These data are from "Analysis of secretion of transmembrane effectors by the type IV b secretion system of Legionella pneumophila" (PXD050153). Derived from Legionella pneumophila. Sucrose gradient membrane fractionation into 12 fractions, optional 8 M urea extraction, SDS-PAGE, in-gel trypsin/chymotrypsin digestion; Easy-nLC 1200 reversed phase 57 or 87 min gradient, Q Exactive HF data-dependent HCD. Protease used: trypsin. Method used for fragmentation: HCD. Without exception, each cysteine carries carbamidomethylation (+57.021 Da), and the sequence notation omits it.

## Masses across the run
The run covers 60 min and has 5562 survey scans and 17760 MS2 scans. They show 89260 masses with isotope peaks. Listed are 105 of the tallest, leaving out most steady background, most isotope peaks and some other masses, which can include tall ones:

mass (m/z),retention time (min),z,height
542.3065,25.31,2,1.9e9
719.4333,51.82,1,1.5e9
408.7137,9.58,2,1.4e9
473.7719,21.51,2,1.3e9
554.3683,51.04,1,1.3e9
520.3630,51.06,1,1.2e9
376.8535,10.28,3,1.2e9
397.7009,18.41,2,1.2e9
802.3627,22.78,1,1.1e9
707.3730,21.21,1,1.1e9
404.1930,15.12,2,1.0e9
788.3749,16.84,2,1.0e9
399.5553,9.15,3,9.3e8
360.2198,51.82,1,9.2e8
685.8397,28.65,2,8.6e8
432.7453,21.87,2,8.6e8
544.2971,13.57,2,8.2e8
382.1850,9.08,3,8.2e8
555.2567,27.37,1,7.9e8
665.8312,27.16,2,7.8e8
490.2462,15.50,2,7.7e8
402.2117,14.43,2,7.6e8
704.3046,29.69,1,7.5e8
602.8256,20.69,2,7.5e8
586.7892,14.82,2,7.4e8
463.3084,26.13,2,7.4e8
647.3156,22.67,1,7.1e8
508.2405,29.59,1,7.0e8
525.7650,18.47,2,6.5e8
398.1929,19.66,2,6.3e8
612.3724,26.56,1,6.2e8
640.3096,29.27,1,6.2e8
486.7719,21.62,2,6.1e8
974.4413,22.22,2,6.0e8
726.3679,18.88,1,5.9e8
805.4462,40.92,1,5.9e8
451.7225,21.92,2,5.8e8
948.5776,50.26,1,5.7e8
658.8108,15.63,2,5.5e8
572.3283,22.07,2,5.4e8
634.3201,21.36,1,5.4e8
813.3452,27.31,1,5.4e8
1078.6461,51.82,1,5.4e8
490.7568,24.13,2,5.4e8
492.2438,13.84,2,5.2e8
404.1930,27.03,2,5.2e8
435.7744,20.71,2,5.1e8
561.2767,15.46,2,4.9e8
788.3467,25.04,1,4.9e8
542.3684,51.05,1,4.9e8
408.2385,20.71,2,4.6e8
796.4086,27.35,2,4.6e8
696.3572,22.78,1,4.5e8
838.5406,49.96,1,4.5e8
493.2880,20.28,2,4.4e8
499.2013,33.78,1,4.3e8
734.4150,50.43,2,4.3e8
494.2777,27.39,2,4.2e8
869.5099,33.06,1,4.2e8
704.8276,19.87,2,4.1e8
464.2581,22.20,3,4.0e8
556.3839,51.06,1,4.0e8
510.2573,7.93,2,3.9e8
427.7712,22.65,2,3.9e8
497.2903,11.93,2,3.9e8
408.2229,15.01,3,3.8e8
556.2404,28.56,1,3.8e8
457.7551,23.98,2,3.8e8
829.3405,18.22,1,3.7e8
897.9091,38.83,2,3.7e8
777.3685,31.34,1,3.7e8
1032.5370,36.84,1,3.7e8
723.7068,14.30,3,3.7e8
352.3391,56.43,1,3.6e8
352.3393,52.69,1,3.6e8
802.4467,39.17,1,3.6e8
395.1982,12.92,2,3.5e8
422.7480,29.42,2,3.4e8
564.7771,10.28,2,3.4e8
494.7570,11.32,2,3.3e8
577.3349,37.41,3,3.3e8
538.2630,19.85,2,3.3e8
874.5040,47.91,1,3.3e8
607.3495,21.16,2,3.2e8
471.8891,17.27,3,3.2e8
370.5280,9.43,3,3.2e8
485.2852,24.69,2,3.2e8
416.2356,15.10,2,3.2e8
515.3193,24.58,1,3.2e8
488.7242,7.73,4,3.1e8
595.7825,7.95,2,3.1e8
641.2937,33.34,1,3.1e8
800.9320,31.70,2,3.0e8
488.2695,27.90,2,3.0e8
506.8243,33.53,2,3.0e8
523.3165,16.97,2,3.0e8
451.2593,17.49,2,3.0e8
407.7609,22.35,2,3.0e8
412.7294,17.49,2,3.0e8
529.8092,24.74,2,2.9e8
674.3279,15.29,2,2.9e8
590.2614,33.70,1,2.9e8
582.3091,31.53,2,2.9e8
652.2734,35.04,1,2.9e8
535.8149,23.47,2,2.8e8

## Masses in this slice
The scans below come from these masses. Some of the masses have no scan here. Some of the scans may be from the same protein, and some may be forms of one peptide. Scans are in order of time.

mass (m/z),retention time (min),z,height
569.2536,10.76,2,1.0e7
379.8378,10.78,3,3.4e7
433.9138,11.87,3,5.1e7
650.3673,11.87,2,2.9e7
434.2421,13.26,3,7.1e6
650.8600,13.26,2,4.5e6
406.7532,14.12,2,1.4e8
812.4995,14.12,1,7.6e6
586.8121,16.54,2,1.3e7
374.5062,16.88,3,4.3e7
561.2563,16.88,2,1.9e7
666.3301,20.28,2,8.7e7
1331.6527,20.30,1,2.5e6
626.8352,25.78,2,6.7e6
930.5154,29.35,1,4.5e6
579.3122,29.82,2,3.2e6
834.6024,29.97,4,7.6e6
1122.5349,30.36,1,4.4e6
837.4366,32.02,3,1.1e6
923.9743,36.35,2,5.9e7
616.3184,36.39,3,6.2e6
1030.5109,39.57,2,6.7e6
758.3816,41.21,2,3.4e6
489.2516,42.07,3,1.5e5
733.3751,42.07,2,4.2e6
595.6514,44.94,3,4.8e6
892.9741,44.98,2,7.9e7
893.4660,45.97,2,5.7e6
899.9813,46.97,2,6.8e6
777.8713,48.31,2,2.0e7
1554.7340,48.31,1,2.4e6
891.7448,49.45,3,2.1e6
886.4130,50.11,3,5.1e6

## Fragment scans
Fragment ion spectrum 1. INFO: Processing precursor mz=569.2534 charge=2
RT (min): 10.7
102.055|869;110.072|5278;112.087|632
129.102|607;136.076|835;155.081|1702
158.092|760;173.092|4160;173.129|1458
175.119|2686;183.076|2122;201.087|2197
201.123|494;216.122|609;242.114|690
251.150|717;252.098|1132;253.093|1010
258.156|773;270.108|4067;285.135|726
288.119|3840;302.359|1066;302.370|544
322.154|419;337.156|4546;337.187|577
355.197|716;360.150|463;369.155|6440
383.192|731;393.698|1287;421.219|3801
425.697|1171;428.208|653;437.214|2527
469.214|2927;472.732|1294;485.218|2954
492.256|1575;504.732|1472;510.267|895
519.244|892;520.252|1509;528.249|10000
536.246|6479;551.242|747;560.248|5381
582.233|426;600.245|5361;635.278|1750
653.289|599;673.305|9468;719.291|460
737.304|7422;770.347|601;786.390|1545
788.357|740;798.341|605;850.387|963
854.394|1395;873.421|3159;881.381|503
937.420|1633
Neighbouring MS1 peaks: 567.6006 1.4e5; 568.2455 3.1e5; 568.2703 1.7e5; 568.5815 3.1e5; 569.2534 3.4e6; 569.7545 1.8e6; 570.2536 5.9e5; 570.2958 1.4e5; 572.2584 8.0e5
Possible peptides:
- EASLHDYM[Oxidation]R: 0.99
Annotated peaks: 673.305 is y5-CH4SO, 737.304 is y5, 536.246 is y4-CH4SO, 369.155 is y5++, 560.248 is prec-H2O++, 600.245 is y4, 110.072 is H immonium, 337.156 is y5-CH4SO++, 173.092 is a2, 270.108 is b3-H2O, 288.119 is b3, 421.219 is y3-CH4SO, 873.421 is y7-CH4SO, 485.218 is y3, 469.214 is y7++, 175.119 is y1, 437.214 is y7-CH4SO++, 201.087 is b2, 183.076 is b2-H2O, 635.278 is b6-H2O, 937.420 is y7, 786.390 is y6-CH4SO, 520.252 is b5-H2O, 504.732 is y8++, 173.129 is internal-SL-CO, 472.732 is y8-CH4SO++, 393.698 is y6-CH4SO++, 425.697 is y6++, 253.093 is internal-HD, 850.387 is y6, 102.055 is a1, 136.076 is Y immonium, 258.156 is y2-CH4SO, 158.092 is y1-NH3, 383.192 is b4-H2O, 251.150 is internal-LH, 112.087 is R-NH3 immonium, 798.341 is b7-H2O, 653.289 is b6, 201.123 is internal-SL, 360.150 is y5-H2O++, 719.291 is y5-H2O, 582.233 is y4-H2O, 322.154 is y2

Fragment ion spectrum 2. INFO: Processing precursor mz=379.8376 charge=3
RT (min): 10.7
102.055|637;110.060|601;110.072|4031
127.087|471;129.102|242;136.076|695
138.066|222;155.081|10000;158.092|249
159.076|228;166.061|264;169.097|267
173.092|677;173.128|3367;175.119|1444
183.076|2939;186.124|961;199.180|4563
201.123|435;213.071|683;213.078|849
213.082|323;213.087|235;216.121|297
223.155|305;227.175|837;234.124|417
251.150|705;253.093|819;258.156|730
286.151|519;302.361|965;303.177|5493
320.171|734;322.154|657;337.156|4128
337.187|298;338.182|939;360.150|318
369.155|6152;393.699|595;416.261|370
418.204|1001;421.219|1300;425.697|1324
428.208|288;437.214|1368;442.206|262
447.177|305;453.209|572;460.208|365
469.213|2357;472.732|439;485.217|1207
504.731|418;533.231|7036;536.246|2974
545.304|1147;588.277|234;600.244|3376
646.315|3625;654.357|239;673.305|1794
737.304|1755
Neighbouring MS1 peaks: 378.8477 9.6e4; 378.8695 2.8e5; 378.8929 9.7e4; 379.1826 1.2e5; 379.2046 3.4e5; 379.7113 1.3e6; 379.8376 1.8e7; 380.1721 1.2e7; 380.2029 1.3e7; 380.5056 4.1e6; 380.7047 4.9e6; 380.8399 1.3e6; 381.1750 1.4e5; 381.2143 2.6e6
The same neutral mass as scan 1, at another charge and at about the same time. Shared peaks include that scan's y2, y3, y4, y5, y5++, y6++, y7++ and y8++.
Possible peptides:
- EASLHDYM[Oxidation]R: 0.99
Annotated peaks: 369.155 is y5++, 337.156 is y5-CH4SO++, 110.072 is H immonium, 600.244 is y4, 536.246 is y4-CH4SO, 183.076 is b2-H2O, 469.213 is y7++, 673.305 is y5-CH4SO, 737.304 is y5, 175.119 is y1, 437.214 is y7-CH4SO++, 425.697 is y6++, 421.219 is y3-CH4SO, 485.217 is y3, 338.182 is internal-SLH, 320.171 is internal-SLH-H2O, 258.156 is y2-CH4SO, 136.076 is Y immonium, 173.092 is a2, 322.154 is y2, 102.055 is a1, 393.699 is y6-CH4SO++, 453.209 is internal-SLHD, 472.732 is y8-CH4SO++, 504.731 is y8++, 460.208 is y7-H2O++, 360.150 is y5-H2O++, 158.092 is y1-NH3

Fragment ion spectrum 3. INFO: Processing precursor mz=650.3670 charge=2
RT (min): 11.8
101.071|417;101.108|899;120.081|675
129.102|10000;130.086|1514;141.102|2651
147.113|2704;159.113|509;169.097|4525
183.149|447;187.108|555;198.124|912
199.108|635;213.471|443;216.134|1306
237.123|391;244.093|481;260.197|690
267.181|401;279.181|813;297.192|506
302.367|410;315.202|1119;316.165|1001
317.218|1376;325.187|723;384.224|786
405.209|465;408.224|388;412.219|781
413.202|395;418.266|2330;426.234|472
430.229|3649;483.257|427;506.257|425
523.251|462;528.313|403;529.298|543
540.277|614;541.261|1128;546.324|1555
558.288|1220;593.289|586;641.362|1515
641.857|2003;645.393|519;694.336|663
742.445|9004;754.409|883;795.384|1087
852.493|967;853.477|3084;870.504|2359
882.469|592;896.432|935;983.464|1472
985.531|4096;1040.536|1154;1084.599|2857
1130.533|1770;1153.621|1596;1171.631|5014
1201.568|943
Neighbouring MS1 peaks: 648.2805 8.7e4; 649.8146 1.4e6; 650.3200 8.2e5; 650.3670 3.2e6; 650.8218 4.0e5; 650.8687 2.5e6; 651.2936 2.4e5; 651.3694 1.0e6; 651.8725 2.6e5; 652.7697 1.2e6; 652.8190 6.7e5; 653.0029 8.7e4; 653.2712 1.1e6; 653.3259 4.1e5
Possible peptides:
- KSVDQPVQTGLK: 0.99
Annotated peaks: 129.102 is y1-H2O, 742.445 is y7, 1171.631 is y11, 169.097 is internal-SV-H2O, 985.531 is y9, 430.229 is b4, 853.477 is y8-NH3, 1084.599 is y10, 147.113 is y1, 870.504 is y8, 418.266 is y4, 641.857 is prec-NH3++, 1153.621 is b11, 546.324 is y5, 641.362 is prec-H2O++, 130.086 is y1-NH3, 317.218 is y3, 216.134 is b2, 558.288 is b5, 1040.536 is b10, 541.261 is b5-NH3, 315.202 is b3, 852.493 is y8-H2O, 198.124 is b2-H2O, 101.108 is a1, 754.409 is b7, 412.219 is b4-H2O, 325.187 is internal-QPV, 260.197 is y2, 199.108 is b2-NH3, 540.277 is b5-H2O, 882.469 is b8, 187.108 is internal-SV, 529.298 is y5-NH3, 645.393 is y6, 159.113 is internal-SV-CO, 297.192 is b3-H2O, 244.093 is internal-DQ, 426.234 is internal-PVQT, 483.257 is b9-H2O++, 101.071 is Q immonium, 528.313 is y5-H2O, 413.202 is b4-NH3

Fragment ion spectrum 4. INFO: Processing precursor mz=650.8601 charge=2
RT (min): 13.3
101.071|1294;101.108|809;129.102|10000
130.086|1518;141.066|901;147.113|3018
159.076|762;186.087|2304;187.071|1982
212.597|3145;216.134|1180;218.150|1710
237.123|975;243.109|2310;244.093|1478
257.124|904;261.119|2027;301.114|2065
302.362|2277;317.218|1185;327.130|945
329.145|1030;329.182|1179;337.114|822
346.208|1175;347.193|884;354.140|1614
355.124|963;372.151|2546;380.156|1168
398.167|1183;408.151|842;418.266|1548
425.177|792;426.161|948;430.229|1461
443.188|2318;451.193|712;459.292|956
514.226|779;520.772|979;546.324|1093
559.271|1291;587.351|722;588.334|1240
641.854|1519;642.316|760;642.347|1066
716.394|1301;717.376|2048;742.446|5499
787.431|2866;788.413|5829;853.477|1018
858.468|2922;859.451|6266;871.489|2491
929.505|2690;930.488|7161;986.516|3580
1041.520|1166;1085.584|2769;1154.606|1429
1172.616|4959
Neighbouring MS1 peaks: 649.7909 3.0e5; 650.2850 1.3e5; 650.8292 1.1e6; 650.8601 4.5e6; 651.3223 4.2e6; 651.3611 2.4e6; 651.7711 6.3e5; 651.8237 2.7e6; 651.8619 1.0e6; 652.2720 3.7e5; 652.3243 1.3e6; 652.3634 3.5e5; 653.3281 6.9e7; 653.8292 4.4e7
Compared with scan 3, this peptide measures about 0.99 Da heavier. Recurring here: that scan's b2, b4, y1, y3, y4, y5 and y7. Shifted by that mass: that scan's b5 to 559.271, b10 to 1041.520, b11 to 1154.606, y8 to 871.489, y9 to 986.516.
Possible peptides:
- KSVDQ[Deamidated]PVQTGLK: 0.99
Annotated peaks: 129.102 is y1-H2O, 742.446 is y7, 1172.616 is y11, 986.516 is y9, 147.113 is y1, 1085.584 is y10, 871.489 is y8, 418.266 is y4, 641.854 is prec-H2O++, 130.086 is y1-NH3, 430.229 is b4, 1154.606 is b11, 101.071 is Q immonium, 559.271 is b5, 317.218 is y3, 216.134 is b2, 329.182 is internal-VQT, 1041.520 is b10, 546.324 is y5, 642.347 is prec-NH3++, 853.477 is y8-H2O, 101.108 is a1

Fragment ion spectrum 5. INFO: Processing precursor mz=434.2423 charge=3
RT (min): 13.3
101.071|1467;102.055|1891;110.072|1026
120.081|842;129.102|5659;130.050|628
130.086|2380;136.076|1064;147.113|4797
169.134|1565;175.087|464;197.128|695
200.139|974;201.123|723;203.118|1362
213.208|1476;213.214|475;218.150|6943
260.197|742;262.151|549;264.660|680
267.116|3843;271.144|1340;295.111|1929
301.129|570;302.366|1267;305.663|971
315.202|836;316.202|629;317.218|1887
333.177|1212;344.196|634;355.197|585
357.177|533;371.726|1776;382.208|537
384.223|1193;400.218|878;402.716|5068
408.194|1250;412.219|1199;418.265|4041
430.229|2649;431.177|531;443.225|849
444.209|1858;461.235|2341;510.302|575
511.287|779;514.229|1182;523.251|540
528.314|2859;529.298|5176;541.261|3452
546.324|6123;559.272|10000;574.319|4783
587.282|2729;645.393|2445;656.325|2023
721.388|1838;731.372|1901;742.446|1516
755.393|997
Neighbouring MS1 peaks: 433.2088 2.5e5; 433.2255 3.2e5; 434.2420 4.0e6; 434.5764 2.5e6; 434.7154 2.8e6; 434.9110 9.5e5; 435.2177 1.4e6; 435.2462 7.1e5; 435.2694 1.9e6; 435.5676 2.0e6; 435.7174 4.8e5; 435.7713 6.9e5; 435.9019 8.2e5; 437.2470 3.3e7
Same neutral mass as scan 4, at another charge and at about the same time. Recurring here: that scan's b4, b5, y1, y3, y4, y5 and y7.
Possible peptides:
- KSVDQ[Deamidated]PVQTGLK: 0.99
Annotated peaks: 559.272 is b5, 546.324 is y5, 129.102 is y1-H2O, 529.298 is y5-NH3, 147.113 is y1, 418.265 is y4, 541.261 is b5-H2O, 528.314 is y5-H2O, 430.229 is b4, 645.393 is y6, 130.086 is y1-NH3, 656.325 is b6, 317.218 is y3, 371.726 is y7++, 169.134 is internal-PV-CO, 742.446 is y7, 101.071 is Q immonium, 412.219 is b4-H2O, 755.393 is b7, 400.218 is internal-QTGL, 315.202 is b3, 260.197 is y2, 201.123 is y4-NH3++, 197.128 is internal-PV, 264.660 is y5-H2O++, 431.177 is internal-SVDQ[Deamidated]

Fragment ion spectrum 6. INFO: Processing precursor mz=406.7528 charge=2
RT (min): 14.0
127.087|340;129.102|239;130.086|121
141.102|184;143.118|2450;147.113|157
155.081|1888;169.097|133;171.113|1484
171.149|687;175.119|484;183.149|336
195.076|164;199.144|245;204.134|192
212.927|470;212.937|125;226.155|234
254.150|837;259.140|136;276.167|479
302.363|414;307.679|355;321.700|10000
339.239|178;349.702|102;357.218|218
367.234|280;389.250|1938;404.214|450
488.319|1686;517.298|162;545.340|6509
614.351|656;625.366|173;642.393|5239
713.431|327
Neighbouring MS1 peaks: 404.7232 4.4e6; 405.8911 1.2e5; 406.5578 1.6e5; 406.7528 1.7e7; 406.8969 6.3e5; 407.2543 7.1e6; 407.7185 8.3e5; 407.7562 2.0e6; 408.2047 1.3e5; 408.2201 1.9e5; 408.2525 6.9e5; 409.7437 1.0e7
Possible peptides:
- VAPGVITR: 0.99
Annotated peaks: 321.700 is y6++, 545.340 is y5, 642.393 is y6, 143.118 is a2, 389.250 is y3, 155.081 is internal-PG, 488.319 is y4, 171.113 is b2, 254.150 is internal-PGV, 175.119 is y1, 276.167 is y2, 127.087 is internal-PG-CO, 713.431 is y7, 367.234 is internal-PGVI, 357.218 is y7++, 141.102 is internal-AP-CO, 625.366 is y6-NH3, 259.140 is y2-NH3, 169.097 is internal-AP

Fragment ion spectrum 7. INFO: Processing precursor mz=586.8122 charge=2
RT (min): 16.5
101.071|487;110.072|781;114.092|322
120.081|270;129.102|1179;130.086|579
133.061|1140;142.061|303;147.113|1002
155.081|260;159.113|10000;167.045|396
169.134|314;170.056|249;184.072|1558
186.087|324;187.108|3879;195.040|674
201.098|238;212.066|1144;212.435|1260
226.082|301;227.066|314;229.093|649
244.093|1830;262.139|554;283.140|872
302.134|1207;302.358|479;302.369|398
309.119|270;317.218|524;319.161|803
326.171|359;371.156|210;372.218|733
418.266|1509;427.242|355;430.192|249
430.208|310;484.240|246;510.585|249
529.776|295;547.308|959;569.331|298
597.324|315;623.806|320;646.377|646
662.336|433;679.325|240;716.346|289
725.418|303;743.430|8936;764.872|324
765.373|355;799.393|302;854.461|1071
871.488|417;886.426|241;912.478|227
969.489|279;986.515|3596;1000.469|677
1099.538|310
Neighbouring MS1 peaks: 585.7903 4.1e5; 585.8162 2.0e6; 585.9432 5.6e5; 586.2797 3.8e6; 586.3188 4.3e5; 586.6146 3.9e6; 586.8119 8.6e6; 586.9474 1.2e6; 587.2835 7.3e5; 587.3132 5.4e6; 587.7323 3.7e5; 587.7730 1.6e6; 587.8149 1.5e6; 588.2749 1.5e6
Relative to scan 5, this peptide measures about 128.10 Da lighter. Recurring here: that scan's y1, y3 and y4. Shifted by that mass: that scan's b3 to 187.108 (b2 here), b4 to 302.134 (b3 here).
Possible peptides:
- SVDQPVQ[Deamidated]TGLK: 0.99
Annotated peaks: 159.113 is a2, 743.430 is y7, 187.108 is b2, 986.515 is y9, 244.093 is internal-DQ, 418.266 is y4, 302.134 is b3, 129.102 is y1-H2O, 854.461 is y8-NH3, 147.113 is y1, 547.308 is y5, 372.218 is y7++, 646.377 is y6, 130.086 is y1-NH3, 317.218 is y3, 101.071 is Q immonium, 871.488 is y8, 326.171 is internal-PVQ[Deamidated], 427.242 is y8-H2O++, 597.324 is internal-PVQ[Deamidated]TGL, 725.418 is y7-H2O, 969.489 is y9-NH3, 430.192 is b4, 484.240 is internal-PVQ[Deamidated]TG

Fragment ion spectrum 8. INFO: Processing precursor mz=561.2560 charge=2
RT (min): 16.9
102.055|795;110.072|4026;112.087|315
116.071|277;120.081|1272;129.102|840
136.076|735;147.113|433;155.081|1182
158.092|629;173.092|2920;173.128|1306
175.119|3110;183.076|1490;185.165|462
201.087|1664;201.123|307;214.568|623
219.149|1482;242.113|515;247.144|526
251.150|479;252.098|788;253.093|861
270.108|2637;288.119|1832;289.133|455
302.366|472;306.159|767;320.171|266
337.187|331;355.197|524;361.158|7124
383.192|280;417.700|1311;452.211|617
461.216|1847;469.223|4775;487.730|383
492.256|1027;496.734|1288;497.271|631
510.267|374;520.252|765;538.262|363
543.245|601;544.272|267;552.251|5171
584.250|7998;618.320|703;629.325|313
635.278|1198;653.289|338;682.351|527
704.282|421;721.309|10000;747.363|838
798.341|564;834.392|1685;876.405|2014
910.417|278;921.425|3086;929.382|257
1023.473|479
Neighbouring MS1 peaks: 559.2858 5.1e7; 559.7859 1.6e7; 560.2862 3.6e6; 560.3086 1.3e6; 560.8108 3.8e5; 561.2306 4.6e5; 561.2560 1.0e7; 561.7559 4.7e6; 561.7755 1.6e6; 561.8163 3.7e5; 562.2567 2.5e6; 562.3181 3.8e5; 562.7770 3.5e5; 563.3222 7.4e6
Against scan 2, the neutral mass is about 15.99 Da lighter. Shared peaks include that scan's y1. Moved by the same mass, divided by the ion's charge: scan 2's y2 to 306.159, y3 to 469.223, y4 to 584.250, y5 to 721.309, y5++ to 361.158.
Possible peptides:
- EASLHDYMR: 0.99
Annotated peaks: 721.309 is y5, 584.250 is y4, 361.158 is y5++, 552.251 is prec-H2O++, 469.223 is y3, 110.072 is H immonium, 175.119 is y1, 921.425 is y7, 173.092 is a2, 270.108 is b3-H2O, 461.216 is y7++, 288.119 is b3, 834.392 is y6, 201.087 is b2, 183.076 is b2-H2O, 417.700 is y6++, 173.128 is internal-SL-CO, 496.734 is y8++, 635.278 is b6-H2O, 253.093 is internal-HD, 102.055 is a1, 306.159 is y2, 520.252 is b5-H2O, 136.076 is Y immonium, 158.092 is y1-NH3, 452.211 is y7-H2O++, 798.341 is b7-H2O, 251.150 is internal-LH, 289.133 is y2-NH3, 704.282 is y5-NH3, 487.730 is y8-H2O++, 510.267 is a5, 538.262 is b5, 653.289 is b6, 112.087 is R-NH3 immonium, 201.123 is internal-SL, 383.192 is b4-H2O, 929.382 is b8-H2O

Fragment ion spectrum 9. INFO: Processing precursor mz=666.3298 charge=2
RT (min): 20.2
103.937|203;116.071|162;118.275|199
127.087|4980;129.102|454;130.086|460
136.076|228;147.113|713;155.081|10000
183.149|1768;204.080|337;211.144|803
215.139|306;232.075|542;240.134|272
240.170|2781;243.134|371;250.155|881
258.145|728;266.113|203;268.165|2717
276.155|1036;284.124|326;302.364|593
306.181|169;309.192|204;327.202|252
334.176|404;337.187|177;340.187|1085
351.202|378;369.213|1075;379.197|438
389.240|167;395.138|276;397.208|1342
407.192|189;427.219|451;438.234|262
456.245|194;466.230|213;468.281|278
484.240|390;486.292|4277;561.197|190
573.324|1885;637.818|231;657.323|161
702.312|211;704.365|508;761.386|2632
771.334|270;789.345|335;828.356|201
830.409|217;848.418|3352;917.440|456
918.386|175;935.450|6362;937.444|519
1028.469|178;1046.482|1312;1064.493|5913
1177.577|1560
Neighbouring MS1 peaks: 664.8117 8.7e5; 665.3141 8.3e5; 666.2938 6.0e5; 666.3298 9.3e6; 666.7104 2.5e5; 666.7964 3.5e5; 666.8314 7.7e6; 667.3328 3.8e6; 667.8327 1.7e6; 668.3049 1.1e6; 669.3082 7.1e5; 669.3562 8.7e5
Possible peptides:
- GPIESSGMSPIEK: 0.99
Annotated peaks: 155.081 is b2, 935.450 is y9, 1064.493 is y10, 127.087 is a2, 486.292 is y4, 848.418 is y8, 240.170 is a3, 268.165 is b3, 761.386 is y7, 573.324 is y5, 183.149 is internal-PI-CO, 1177.577 is y11, 397.208 is b4, 1046.482 is y10-H2O, 340.187 is internal-PIE, 369.213 is a4, 276.155 is y2, 250.155 is b3-H2O, 211.144 is internal-PI, 258.145 is y2-H2O, 147.113 is y1, 704.365 is y6, 130.086 is y1-NH3, 917.440 is y9-H2O, 129.102 is y1-H2O, 427.219 is internal-PIES, 379.197 is b4-H2O, 484.240 is b5, 243.134 is internal-IE, 215.139 is internal-IE-CO, 468.281 is y4-H2O, 637.818 is y12++, 830.409 is y8-H2O, 466.230 is b5-H2O, 828.356 is b9-H2O, 456.245 is a5, 389.240 is y3, 657.323 is prec-H2O++

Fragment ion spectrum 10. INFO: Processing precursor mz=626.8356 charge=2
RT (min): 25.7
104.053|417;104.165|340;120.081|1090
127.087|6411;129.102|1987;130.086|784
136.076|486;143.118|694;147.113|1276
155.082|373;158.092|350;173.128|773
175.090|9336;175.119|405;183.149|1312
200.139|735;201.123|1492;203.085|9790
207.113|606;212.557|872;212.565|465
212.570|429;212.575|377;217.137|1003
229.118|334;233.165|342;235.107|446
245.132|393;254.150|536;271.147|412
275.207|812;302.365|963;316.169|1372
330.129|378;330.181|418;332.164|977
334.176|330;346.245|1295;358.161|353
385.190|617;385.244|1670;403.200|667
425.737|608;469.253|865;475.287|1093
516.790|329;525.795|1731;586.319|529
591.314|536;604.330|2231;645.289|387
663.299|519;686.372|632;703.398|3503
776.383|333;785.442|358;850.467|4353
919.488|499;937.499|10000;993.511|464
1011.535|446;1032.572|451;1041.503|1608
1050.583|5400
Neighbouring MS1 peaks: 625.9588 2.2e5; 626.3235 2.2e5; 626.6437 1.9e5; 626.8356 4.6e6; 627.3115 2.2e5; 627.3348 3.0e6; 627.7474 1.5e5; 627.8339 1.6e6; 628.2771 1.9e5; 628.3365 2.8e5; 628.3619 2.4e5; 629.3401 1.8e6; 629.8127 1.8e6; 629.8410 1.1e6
Possible peptides: not identified

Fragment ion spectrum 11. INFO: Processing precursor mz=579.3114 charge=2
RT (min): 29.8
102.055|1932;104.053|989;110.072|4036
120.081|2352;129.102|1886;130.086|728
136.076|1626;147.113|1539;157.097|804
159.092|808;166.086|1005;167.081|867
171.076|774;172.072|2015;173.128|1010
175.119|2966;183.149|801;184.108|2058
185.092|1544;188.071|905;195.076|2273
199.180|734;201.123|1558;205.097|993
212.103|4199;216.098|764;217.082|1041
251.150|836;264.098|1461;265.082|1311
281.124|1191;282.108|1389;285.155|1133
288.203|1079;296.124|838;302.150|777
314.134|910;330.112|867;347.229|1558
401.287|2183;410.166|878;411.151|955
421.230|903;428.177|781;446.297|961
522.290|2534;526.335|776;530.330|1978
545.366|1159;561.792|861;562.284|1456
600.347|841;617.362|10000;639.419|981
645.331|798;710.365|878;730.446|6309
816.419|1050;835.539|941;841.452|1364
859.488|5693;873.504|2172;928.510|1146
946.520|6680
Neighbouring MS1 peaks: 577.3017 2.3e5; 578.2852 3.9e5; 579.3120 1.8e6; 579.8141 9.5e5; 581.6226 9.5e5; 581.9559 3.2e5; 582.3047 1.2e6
Possible peptides:
- NPSEISELIR: 0.99
Annotated peaks: 617.362 is y5, 946.520 is y8, 730.446 is y6, 859.488 is y7, 212.103 is b2, 175.119 is y1, 522.290 is y9++, 195.076 is b2-NH3, 401.287 is y3, 184.108 is a2, 530.330 is y4, 102.055 is E immonium, 201.123 is internal-IS, 185.092 is internal-PS, 282.108 is b3-NH3, 281.124 is b3-H2O, 928.510 is y8-H2O, 288.203 is y2, 217.082 is internal-SE, 173.128 is internal-IS-CO, 411.151 is b4-NH3, 314.134 is internal-PSE, 410.166 is b4-H2O, 167.081 is internal-PS-H2O, 296.124 is internal-PSE-H2O, 157.097 is internal-PS-CO, 428.177 is b4

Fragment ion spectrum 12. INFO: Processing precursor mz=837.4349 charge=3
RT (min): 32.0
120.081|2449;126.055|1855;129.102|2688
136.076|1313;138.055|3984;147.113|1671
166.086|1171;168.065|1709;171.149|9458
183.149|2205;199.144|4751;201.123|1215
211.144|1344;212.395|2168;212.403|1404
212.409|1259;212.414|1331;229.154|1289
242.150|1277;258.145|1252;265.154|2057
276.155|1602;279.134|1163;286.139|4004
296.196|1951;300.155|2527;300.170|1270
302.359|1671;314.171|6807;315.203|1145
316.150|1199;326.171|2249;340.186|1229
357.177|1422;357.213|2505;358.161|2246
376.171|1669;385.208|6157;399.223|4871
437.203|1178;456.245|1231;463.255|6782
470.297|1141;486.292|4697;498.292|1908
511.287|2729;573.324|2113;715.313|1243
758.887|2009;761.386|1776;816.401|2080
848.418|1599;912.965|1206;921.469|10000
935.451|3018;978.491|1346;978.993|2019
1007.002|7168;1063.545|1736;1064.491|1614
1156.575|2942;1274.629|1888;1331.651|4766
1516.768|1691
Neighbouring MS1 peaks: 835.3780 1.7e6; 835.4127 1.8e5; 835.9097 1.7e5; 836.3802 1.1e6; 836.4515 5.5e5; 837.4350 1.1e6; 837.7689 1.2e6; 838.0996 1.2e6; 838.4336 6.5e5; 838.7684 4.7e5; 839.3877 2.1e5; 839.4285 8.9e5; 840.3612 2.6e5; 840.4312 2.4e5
Against scan 9, the neutral mass is about 1178.64 Da heavier. Recurring here: that scan's y1, y2, y4, y5, y7, y8, y9 and y10.
Possible peptides:
- VVDALGNPIDGKGPIESSGMSPIEK: 0.99
Annotated peaks: 921.469 is y18++, 171.149 is a2, 1007.002 is y20++, 314.171 is b3, 385.208 is b4, 399.223 is internal-VDAL, 1331.651 is y13, 199.144 is b2, 486.292 is y4, 286.139 is internal-VDA, 935.451 is y9, 1156.575 is y23++, 511.287 is internal-PIDGK, 129.102 is y1-H2O, 300.155 is internal-DAL, 357.213 is a4, 326.171 is internal-PID, 183.149 is internal-PI-CO, 573.324 is y5, 816.401 is y16++, 978.993 is y19++ iso1, 758.887 is y15++, 498.292 is b5, 1274.629 is y12, 761.386 is y7, 1063.545 is y21++, 1516.768 is y15, 147.113 is y1, 1064.491 is y10, 276.155 is y2, 848.418 is y8, 357.177 is internal-DALG, 978.491 is y19++, 211.144 is internal-PI, 242.150 is internal-ALG, 258.145 is y2-H2O, 340.186 is internal-PIE, 470.297 is a5

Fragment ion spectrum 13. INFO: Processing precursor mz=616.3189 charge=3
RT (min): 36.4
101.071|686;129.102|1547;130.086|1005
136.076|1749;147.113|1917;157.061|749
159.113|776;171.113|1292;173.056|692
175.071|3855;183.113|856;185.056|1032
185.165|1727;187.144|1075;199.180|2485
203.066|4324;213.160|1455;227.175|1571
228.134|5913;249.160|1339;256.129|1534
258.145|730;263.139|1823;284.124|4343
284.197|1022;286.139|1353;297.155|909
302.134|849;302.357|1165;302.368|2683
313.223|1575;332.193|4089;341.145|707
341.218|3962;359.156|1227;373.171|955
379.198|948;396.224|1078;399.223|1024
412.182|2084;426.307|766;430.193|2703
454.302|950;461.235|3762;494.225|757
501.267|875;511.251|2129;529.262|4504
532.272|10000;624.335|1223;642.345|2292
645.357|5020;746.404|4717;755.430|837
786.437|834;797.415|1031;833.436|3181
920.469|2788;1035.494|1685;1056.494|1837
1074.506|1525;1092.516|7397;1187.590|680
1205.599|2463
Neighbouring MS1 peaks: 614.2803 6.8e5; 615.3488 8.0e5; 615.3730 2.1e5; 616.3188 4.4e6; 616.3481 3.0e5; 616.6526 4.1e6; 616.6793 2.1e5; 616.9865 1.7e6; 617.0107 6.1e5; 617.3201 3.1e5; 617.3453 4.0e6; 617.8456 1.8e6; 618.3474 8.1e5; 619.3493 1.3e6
Possible peptides:
- DSVGAVILGDSSTLAEGQK: 0.99
Annotated peaks: 532.272 is y5, 1092.516 is y11, 228.134 is internal-VGA, 645.357 is y6, 746.404 is y7, 529.262 is b6, 284.124 is b3-H2O, 203.066 is b2, 332.193 is y3, 341.218 is internal-GAVI, 175.071 is a2, 461.235 is y4, 833.436 is y8, 920.469 is y9, 430.193 is b5, 199.180 is internal-IL-CO, 1205.599 is y12, 642.345 is b7, 511.251 is b6-H2O, 412.182 is b5-H2O, 147.113 is y1, 185.165 is internal-VI-CO, 1035.494 is y10, 227.175 is internal-IL, 129.102 is y1-H2O, 1074.506 is y11-H2O, 213.160 is internal-VI, 286.139 is internal-LGD, 171.113 is internal-AV, 359.156 is b4, 624.335 is b7-H2O, 185.056 is b2-H2O, 399.223 is internal-ILGD, 284.197 is internal-AVI, 130.086 is y1-NH3, 373.171 is internal-LGDS, 501.267 is a6, 302.134 is b3, 755.430 is b8, 258.145 is y2-NH3, 341.145 is b4-H2O, 173.056 is internal-GD, 101.071 is Q immonium, 1187.590 is y12-H2O

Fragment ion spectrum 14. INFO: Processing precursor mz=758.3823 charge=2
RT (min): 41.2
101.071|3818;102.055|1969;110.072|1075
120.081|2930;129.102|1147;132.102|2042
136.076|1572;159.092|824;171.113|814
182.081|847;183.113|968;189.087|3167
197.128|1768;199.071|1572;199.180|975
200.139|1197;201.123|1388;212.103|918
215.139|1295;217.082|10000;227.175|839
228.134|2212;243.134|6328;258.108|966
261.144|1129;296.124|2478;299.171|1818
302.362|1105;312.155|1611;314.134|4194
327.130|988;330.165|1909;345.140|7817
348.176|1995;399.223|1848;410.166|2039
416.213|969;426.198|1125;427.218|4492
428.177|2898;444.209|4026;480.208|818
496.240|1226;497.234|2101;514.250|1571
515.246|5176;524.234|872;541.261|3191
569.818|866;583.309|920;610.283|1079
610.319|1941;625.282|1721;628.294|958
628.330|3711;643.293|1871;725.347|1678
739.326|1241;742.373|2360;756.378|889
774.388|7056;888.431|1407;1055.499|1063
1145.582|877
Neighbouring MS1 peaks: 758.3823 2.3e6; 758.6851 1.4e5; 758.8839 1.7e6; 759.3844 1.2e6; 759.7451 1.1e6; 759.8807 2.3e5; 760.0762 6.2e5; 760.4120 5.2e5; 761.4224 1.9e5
Possible peptides:
- SEQVALNPSEISEL: 0.99
Annotated peaks: 217.082 is b2, 345.140 is b3, 774.388 is y7, 243.134 is y2-H2O, 515.246 is b5, 427.218 is internal-PSEI, 314.134 is internal-PSE, 444.209 is b4, 101.071 is Q immonium, 628.330 is b6, 189.087 is a2, 428.177 is internal-NPSE, 296.124 is internal-PSE-H2O, 742.373 is b7, 228.134 is internal-QV, 497.234 is b5-H2O, 132.102 is y1, 348.176 is y3, 102.055 is E immonium, 610.319 is b6-H2O, 330.165 is y3-H2O, 643.293 is internal-PSEISE, 299.171 is internal-QVA, 725.347 is b7-NH3, 199.071 is b2-H2O, 514.250 is internal-PSEIS, 888.431 is y8, 201.123 is internal-IS, 200.139 is internal-QV-CO, 261.144 is y2, 426.198 is b4-H2O, 1055.499 is b10, 327.130 is b3-H2O, 416.213 is a4, 183.113 is internal-IS-H2O, 258.108 is internal-EQ, 212.103 is internal-NP, 756.378 is y7-H2O, 171.113 is internal-VA

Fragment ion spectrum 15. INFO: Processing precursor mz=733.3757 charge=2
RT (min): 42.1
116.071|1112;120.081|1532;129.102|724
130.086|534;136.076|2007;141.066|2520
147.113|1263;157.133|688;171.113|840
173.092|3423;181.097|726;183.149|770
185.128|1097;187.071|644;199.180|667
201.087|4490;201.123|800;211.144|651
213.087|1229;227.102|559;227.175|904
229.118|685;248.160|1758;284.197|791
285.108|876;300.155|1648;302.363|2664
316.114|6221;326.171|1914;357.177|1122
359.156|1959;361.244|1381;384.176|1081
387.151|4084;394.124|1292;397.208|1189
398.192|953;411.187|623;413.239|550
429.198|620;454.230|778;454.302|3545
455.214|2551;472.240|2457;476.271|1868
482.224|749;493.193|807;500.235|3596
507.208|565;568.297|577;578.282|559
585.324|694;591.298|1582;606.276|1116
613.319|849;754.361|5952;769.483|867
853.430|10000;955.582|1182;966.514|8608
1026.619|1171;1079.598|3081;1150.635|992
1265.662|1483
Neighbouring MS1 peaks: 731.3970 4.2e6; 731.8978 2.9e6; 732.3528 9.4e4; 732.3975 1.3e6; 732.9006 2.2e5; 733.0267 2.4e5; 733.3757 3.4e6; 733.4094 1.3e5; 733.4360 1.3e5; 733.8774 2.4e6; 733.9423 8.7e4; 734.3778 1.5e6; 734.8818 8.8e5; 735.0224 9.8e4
Possible peptides:
- GE[Methyl]DALIVYDDLTK: 0.90
Annotated peaks: 853.430 is y7, 966.514 is y8, 316.114 is b3, 754.361 is y6, 201.087 is b2, 387.151 is b4, 500.235 is b5, 173.092 is a2, 1079.598 is y9, 472.240 is a5, 136.076 is Y immonium, 359.156 is a4, 476.271 is y4, 248.160 is y2, 300.155 is internal-DAL, 591.298 is y5, 1265.662 is y11, 361.244 is y3, 394.124 is internal-YDD, 147.113 is y1, 185.128 is internal-AL, 1150.635 is y10, 227.175 is internal-LI, 613.319 is b6, 493.193 is internal-VYDD, 201.123 is internal-DL-CO, 482.224 is b5-H2O, 129.102 is y1-H2O, 585.324 is a6, 157.133 is internal-AL-CO, 229.118 is internal-DL, 199.180 is internal-LI-CO, 187.071 is internal-DA, 507.208 is internal-YDDL, 413.239 is internal-DALI, 130.086 is y1-NH3

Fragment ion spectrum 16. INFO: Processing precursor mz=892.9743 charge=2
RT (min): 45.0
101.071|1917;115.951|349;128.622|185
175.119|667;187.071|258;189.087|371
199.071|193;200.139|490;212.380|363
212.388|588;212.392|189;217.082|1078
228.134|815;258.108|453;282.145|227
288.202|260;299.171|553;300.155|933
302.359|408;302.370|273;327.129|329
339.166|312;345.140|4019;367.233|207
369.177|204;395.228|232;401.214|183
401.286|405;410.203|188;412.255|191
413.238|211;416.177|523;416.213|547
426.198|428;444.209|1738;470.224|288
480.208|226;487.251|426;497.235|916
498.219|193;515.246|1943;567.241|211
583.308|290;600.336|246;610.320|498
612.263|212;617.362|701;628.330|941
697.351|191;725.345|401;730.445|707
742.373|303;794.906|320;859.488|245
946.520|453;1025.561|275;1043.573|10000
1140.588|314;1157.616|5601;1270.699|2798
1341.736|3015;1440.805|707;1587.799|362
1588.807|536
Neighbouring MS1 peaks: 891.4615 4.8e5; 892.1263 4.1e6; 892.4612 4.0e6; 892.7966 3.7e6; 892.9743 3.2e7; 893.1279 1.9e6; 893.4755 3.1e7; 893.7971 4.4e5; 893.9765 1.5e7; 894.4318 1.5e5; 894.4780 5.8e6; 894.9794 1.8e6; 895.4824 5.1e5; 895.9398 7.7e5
Relative to scan 14, this peptide measures about 269.18 Da heavier. The peaks in common include that scan's b2, b3, b4, b5, b6 and b7. Moved by the same mass: scan 14's y1 to 401.286 (y3 here), y3 to 617.362 (y5 here), y7 to 1043.573 (y9 here), y8 to 1157.616 (y10 here).
Possible peptides:
- SEQVALNPSEISELIR: 0.99
Annotated peaks: 1043.573 is y9, 1157.616 is y10, 345.140 is b3, 1341.736 is y12, 1270.699 is y11, 515.246 is b5, 101.071 is Q immonium, 444.209 is b4, 217.082 is b2, 628.330 is b6, 497.235 is b5-H2O, 228.134 is internal-QV, 730.445 is y6, 1440.805 is y13, 617.362 is y5, 175.119 is y1, 299.171 is internal-QVA, 416.213 is a4, 610.320 is b6-H2O, 200.139 is internal-QV-CO, 946.520 is y8, 258.108 is internal-EQ, 426.198 is b4-H2O, 487.251 is a5, 401.286 is y3, 725.345 is b7-NH3, 189.087 is a2, 327.129 is b3-H2O, 1140.588 is y10-NH3, 742.373 is b7, 1025.561 is y9-H2O, 288.202 is y2, 600.336 is y5-NH3, 859.488 is y7, 498.219 is b5-NH3, 199.071 is b2-H2O, 412.255 is internal-QVAL

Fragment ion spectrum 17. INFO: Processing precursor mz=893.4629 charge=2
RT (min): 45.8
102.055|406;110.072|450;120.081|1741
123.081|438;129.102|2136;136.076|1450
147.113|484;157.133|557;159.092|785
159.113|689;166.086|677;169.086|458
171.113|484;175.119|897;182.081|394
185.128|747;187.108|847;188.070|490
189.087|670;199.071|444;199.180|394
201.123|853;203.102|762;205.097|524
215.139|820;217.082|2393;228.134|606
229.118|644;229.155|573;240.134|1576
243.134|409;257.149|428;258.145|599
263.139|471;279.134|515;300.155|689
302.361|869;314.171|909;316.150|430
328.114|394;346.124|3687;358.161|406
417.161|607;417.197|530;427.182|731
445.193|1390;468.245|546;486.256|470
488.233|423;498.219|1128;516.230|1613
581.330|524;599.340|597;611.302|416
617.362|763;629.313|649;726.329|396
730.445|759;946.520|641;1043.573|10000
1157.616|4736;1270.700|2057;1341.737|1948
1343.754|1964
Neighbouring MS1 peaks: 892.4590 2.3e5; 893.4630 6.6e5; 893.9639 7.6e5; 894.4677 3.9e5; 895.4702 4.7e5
Compared with scan 16, this peptide measures about 0.98 Da heavier. The peaks in common include that scan's y1, y5, y6, y8, y9, y10, y11 and y12. Shifted by that mass: scan 16's b3 to 346.124, b4 to 445.193, b5 to 516.230, b6 to 629.313.
Possible peptides:
- SEQ[Deamidated]VALNPSEISELIR: 0.99
Annotated peaks: 1043.573 is y9, 1157.616 is y10, 346.124 is b3, 217.082 is b2, 1270.700 is y11, 1341.737 is y12, 516.230 is b5, 445.193 is b4, 498.219 is b5-H2O, 175.119 is y1, 201.123 is internal-IS, 215.139 is internal-EI-CO, 617.362 is y5, 730.445 is y6, 185.128 is internal-AL, 427.182 is b4-H2O, 300.155 is internal-Q[Deamidated]VA, 189.087 is a2, 629.313 is b6, 229.118 is internal-Q[Deamidated]V, 946.520 is y8, 228.134 is internal-LN, 157.133 is internal-AL-CO, 417.197 is a4, 171.113 is internal-VA, 199.071 is b2-H2O, 488.233 is a5, 611.302 is b6-H2O, 243.134 is internal-EI, 102.055 is E immonium, 358.161 is internal-EQ[Deamidated]V, 726.329 is b7-NH3, 328.114 is b3-H2O

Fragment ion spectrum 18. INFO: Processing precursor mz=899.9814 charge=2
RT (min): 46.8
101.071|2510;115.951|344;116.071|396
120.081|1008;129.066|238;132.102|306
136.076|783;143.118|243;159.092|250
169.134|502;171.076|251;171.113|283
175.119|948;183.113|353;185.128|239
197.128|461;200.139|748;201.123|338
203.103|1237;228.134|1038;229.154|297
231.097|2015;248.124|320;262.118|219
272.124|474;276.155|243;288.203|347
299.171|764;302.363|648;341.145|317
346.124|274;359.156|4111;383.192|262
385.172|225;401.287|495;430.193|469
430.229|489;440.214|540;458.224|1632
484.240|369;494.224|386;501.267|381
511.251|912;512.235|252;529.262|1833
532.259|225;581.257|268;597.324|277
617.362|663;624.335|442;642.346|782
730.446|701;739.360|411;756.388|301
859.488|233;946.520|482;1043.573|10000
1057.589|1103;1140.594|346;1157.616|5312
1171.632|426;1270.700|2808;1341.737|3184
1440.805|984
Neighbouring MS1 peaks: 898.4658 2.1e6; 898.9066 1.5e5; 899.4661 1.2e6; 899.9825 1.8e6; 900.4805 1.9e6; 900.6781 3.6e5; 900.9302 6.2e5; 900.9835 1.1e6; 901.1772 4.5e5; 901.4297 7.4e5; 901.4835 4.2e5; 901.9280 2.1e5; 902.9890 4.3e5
Relative to scan 16, the neutral mass is about 14.01 Da heavier. The peaks in common include that scan's y6, y7, y8, y9, y10, y11, y12 and y13. Moved by the same mass: scan 16's b2 to 231.097, b3 to 359.156, b4 to 458.224, b5 to 529.262, b6 to 642.346.
Possible peptides:
- SE[Methyl]QVALNPSEISELIR: 0.90
Annotated peaks: 1043.573 is y9, 1157.616 is y10, 359.156 is b3, 1341.737 is y12, 1270.700 is y11, 101.071 is Q immonium, 231.097 is b2, 529.262 is b5, 458.224 is b4, 203.103 is a2, 228.134 is internal-QV, 1440.805 is y13, 175.119 is y1, 511.251 is b5-H2O, 642.346 is b6, 299.171 is internal-QVA, 200.139 is internal-QV-CO, 730.446 is y6, 617.362 is y5, 440.214 is b4-H2O, 401.287 is y3, 430.229 is a4, 946.520 is y8, 272.124 is internal-E[Methyl]Q, 624.335 is b6-H2O, 739.360 is b7-NH3, 501.267 is a5, 183.113 is internal-IS-H2O, 288.203 is y2, 1140.594 is y10-NH3, 201.123 is internal-IS, 341.145 is b3-H2O, 756.388 is b7, 171.113 is internal-VA, 512.235 is b5-NH3, 143.118 is internal-VA-CO, 185.128 is internal-AL, 859.488 is y7

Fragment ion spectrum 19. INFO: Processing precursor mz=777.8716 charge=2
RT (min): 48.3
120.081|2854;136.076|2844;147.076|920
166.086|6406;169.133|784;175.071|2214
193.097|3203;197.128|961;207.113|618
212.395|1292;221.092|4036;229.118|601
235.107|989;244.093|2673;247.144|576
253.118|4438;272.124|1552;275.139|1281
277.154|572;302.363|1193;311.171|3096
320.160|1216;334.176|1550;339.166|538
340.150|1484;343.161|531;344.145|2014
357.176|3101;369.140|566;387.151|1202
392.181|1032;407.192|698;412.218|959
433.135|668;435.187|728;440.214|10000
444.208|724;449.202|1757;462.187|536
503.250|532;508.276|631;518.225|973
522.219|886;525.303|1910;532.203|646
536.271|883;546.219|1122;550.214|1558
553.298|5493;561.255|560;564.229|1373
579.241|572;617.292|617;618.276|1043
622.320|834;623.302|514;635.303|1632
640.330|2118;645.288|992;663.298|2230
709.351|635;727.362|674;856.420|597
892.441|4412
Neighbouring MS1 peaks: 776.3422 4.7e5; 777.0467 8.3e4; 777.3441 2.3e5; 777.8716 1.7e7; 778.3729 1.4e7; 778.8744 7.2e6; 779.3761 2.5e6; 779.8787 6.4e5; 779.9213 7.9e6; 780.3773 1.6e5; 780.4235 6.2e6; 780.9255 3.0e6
Possible peptides:
- GYLDDVPVNEISSF: 0.99
Annotated peaks: 440.214 is internal-PVNE, 166.086 is y1, 553.298 is internal-PVNEI, 253.118 is y2, 892.441 is y8, 221.092 is b2, 193.097 is a2, 357.176 is internal-NEI, 311.171 is internal-PVN, 120.081 is F immonium, 136.076 is Y immonium, 663.298 is b6, 640.330 is internal-PVNEIS, 344.145 is internal-LDD, 449.202 is b4, 635.303 is a6, 334.176 is b3, 340.150 is y3, 564.229 is b5, 546.219 is b5-H2O, 392.181 is internal-YLD, 645.288 is b6-H2O, 235.107 is y2-H2O, 444.208 is internal-NEIS, 339.166 is internal-NEI-H2O, 343.161 is internal-VNE

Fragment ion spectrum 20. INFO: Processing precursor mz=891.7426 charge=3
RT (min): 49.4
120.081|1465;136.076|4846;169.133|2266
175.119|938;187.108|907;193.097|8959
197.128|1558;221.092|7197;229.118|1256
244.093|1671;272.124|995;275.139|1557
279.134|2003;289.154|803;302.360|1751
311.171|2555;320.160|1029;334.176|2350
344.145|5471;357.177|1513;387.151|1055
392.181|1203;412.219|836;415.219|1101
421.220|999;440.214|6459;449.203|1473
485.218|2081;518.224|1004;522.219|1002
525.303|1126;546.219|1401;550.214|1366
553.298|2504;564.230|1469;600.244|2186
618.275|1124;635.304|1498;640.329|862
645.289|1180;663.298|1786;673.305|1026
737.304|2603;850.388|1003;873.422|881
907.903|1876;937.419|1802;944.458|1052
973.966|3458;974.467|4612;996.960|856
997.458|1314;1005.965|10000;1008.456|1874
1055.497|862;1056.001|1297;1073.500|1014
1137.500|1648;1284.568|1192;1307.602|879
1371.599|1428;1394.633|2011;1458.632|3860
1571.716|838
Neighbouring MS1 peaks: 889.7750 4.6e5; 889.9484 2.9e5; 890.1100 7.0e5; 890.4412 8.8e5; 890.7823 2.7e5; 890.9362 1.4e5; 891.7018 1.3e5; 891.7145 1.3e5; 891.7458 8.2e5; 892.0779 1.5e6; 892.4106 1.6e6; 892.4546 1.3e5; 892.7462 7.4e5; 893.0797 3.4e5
Compared with scan 1, the neutral mass is about 1535.71 Da heavier. The peaks in common include that scan's y1, y3, y4, y5, y6 and y7.
Possible peptides:
- GYLDDVPVNEISSFEASLHDYM[Oxidation]R: 0.99
Annotated peaks: 1005.965 is y17++, 193.097 is a2, 221.092 is b2, 440.214 is internal-PVNE, 344.145 is internal-LDD, 136.076 is Y immonium, 974.467 is y17-CH4SO++ iso1, 1458.632 is y12, 973.966 is y17-CH4SO++, 737.304 is y5, 311.171 is internal-PVN, 553.298 is internal-PVNEI, 334.176 is b3, 169.133 is internal-VP-CO, 600.244 is y4, 485.218 is y3, 1394.633 is y12-CH4SO, 907.903 is y15++, 1008.456 is y8, 937.419 is y7, 663.298 is b6, 244.093 is internal-NE, 1137.500 is y9, 197.128 is internal-VP, 357.177 is internal-NEI, 635.304 is a6, 449.203 is b4, 564.230 is b5, 120.081 is F immonium, 1371.599 is y11, 546.219 is b5-H2O, 997.458 is y17-NH3++, 1056.001 is y18++ iso1, 229.118 is internal-LD, 392.181 is internal-YLD, 1284.568 is y10, 645.289 is b6-H2O, 944.458 is y8-CH4SO, 673.305 is y5-CH4SO, 1073.500 is y9-CH4SO, 850.388 is y6, 421.220 is y3-CH4SO, 175.119 is y1, 873.422 is y7-CH4SO, 1307.602 is y11-CH4SO, 640.329 is internal-PVNEIS, 1055.497 is y18++, 996.960 is y17-H2O++, 1571.716 is y13

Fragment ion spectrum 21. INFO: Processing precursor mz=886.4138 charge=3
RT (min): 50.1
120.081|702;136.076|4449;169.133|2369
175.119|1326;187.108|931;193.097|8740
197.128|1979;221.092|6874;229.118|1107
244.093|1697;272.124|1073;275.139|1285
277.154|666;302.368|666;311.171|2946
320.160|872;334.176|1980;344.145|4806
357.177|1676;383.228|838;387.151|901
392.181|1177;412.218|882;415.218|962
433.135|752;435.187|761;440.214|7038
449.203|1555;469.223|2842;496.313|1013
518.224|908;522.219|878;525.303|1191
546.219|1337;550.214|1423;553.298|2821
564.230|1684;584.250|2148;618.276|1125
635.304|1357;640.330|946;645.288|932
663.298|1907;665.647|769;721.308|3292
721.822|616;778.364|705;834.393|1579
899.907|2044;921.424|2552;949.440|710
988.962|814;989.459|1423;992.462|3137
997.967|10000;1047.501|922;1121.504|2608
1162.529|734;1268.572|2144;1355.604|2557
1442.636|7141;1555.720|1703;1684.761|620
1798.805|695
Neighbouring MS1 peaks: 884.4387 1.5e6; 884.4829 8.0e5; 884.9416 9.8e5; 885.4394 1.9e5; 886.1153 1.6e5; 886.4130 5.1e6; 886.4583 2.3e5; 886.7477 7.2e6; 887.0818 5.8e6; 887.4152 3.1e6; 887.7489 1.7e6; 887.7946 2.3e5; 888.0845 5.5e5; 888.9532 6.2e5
Compared with scan 20, the neutral mass is about 15.99 Da lighter. The peaks in common include scan 20's b2, b3, b4, b5, b6 and y1. Moved by the same mass: scan 20's y3 to 469.223, y4 to 584.250, y5 to 721.308, y6 to 834.393, y7 to 921.424.
Possible peptides:
- GYLDDVPVNEISSFEASLHDYMR: 0.99
Annotated peaks: 997.967 is y17++, 193.097 is a2, 1442.636 is y12, 440.214 is internal-PVNE, 221.092 is b2, 344.145 is internal-LDD, 136.076 is Y immonium, 721.308 is y5, 992.462 is y8, 311.171 is internal-PVN, 469.223 is y3, 553.298 is internal-PVNEI, 1121.504 is y9, 1355.604 is y11, 921.424 is y7, 169.133 is internal-VP-CO, 584.250 is y4, 1268.572 is y10, 899.907 is y15++, 334.176 is b3, 197.128 is internal-VP, 663.298 is b6, 1555.720 is y13, 244.093 is internal-NE, 564.230 is b5, 357.177 is internal-NEI, 834.393 is y6, 449.203 is b4, 989.459 is y17-NH3++, 635.304 is a6, 546.219 is b5-H2O, 175.119 is y1, 392.181 is internal-YLD, 229.118 is internal-LD, 640.330 is internal-PVNEIS, 645.288 is b6-H2O, 1047.501 is y18++, 988.962 is y17-H2O++, 435.187 is internal-SFEA, 1162.529 is y20++, 949.440 is y16++, 778.364 is y13++, 120.081 is F immonium, 1798.805 is y15, 277.154 is internal-YL, 1684.761 is y14, 721.822 is y12++

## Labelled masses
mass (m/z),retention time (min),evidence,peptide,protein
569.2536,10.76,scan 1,EASLHDYM[Oxidation]R,atpA2
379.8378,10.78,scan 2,EASLHDYM[Oxidation]R,atpA2
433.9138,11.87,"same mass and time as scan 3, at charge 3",KSVDQPVQTGLK,atpA2
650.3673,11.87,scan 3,KSVDQPVQTGLK,atpA2
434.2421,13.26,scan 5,KSVDQ[Deamidated]PVQTGLK,atpA2
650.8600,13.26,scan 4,KSVDQ[Deamidated]PVQTGLK,atpA2
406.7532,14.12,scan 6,VAPGVITR,atpA2
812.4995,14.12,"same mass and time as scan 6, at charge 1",VAPGVITR,atpA2
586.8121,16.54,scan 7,SVDQPVQ[Deamidated]TGLK,atpA2
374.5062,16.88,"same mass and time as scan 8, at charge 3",EASLHDYMR,atpA2
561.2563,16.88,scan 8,EASLHDYMR,atpA2
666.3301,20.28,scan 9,GPIESSGMSPIEK,atpA2
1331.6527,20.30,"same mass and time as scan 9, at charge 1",GPIESSGMSPIEK,atpA2
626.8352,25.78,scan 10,no label,-
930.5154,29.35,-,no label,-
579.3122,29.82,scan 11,NPSEISELIR,atpA2
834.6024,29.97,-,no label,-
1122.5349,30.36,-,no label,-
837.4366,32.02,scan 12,VVDALGNPIDGKGPIESSGMSPIEK,atpA2
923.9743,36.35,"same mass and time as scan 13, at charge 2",DSVGAVILGDSSTLAEGQK,atpA2
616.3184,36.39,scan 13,DSVGAVILGDSSTLAEGQK,atpA2
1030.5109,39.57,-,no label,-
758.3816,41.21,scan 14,SEQVALNPSEISEL,atpA2
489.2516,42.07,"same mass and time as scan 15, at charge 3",GE[Methyl]DALIVYDDLTK,atpA2
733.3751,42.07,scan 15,GE[Methyl]DALIVYDDLTK,atpA2
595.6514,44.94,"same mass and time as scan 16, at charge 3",SEQVALNPSEISELIR,atpA2
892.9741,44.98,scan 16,SEQVALNPSEISELIR,atpA2
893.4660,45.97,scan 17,SEQ[Deamidated]VALNPSEISELIR,atpA2
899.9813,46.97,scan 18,SE[Methyl]QVALNPSEISELIR,atpA2
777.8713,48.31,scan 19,GYLDDVPVNEISSF,atpA2
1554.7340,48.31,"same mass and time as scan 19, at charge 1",GYLDDVPVNEISSF,atpA2
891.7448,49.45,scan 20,GYLDDVPVNEISSFEASLHDYM[Oxidation]R,atpA2
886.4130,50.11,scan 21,GYLDDVPVNEISSFEASLHDYMR,atpA2

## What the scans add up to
- Scans 1, 2, 3, 4, 5, 6, 7, 8, 9, 11, 12, 13, 14, 15, 16, 17, 18, 19, 20 and 21: 13 peptides of ATP synthase subunit alpha 2 (atpA2, Q5ZR99). These scans cover residues 2-17, 73-91, 111-155, 257-269 and 458-480 of its 517 residues.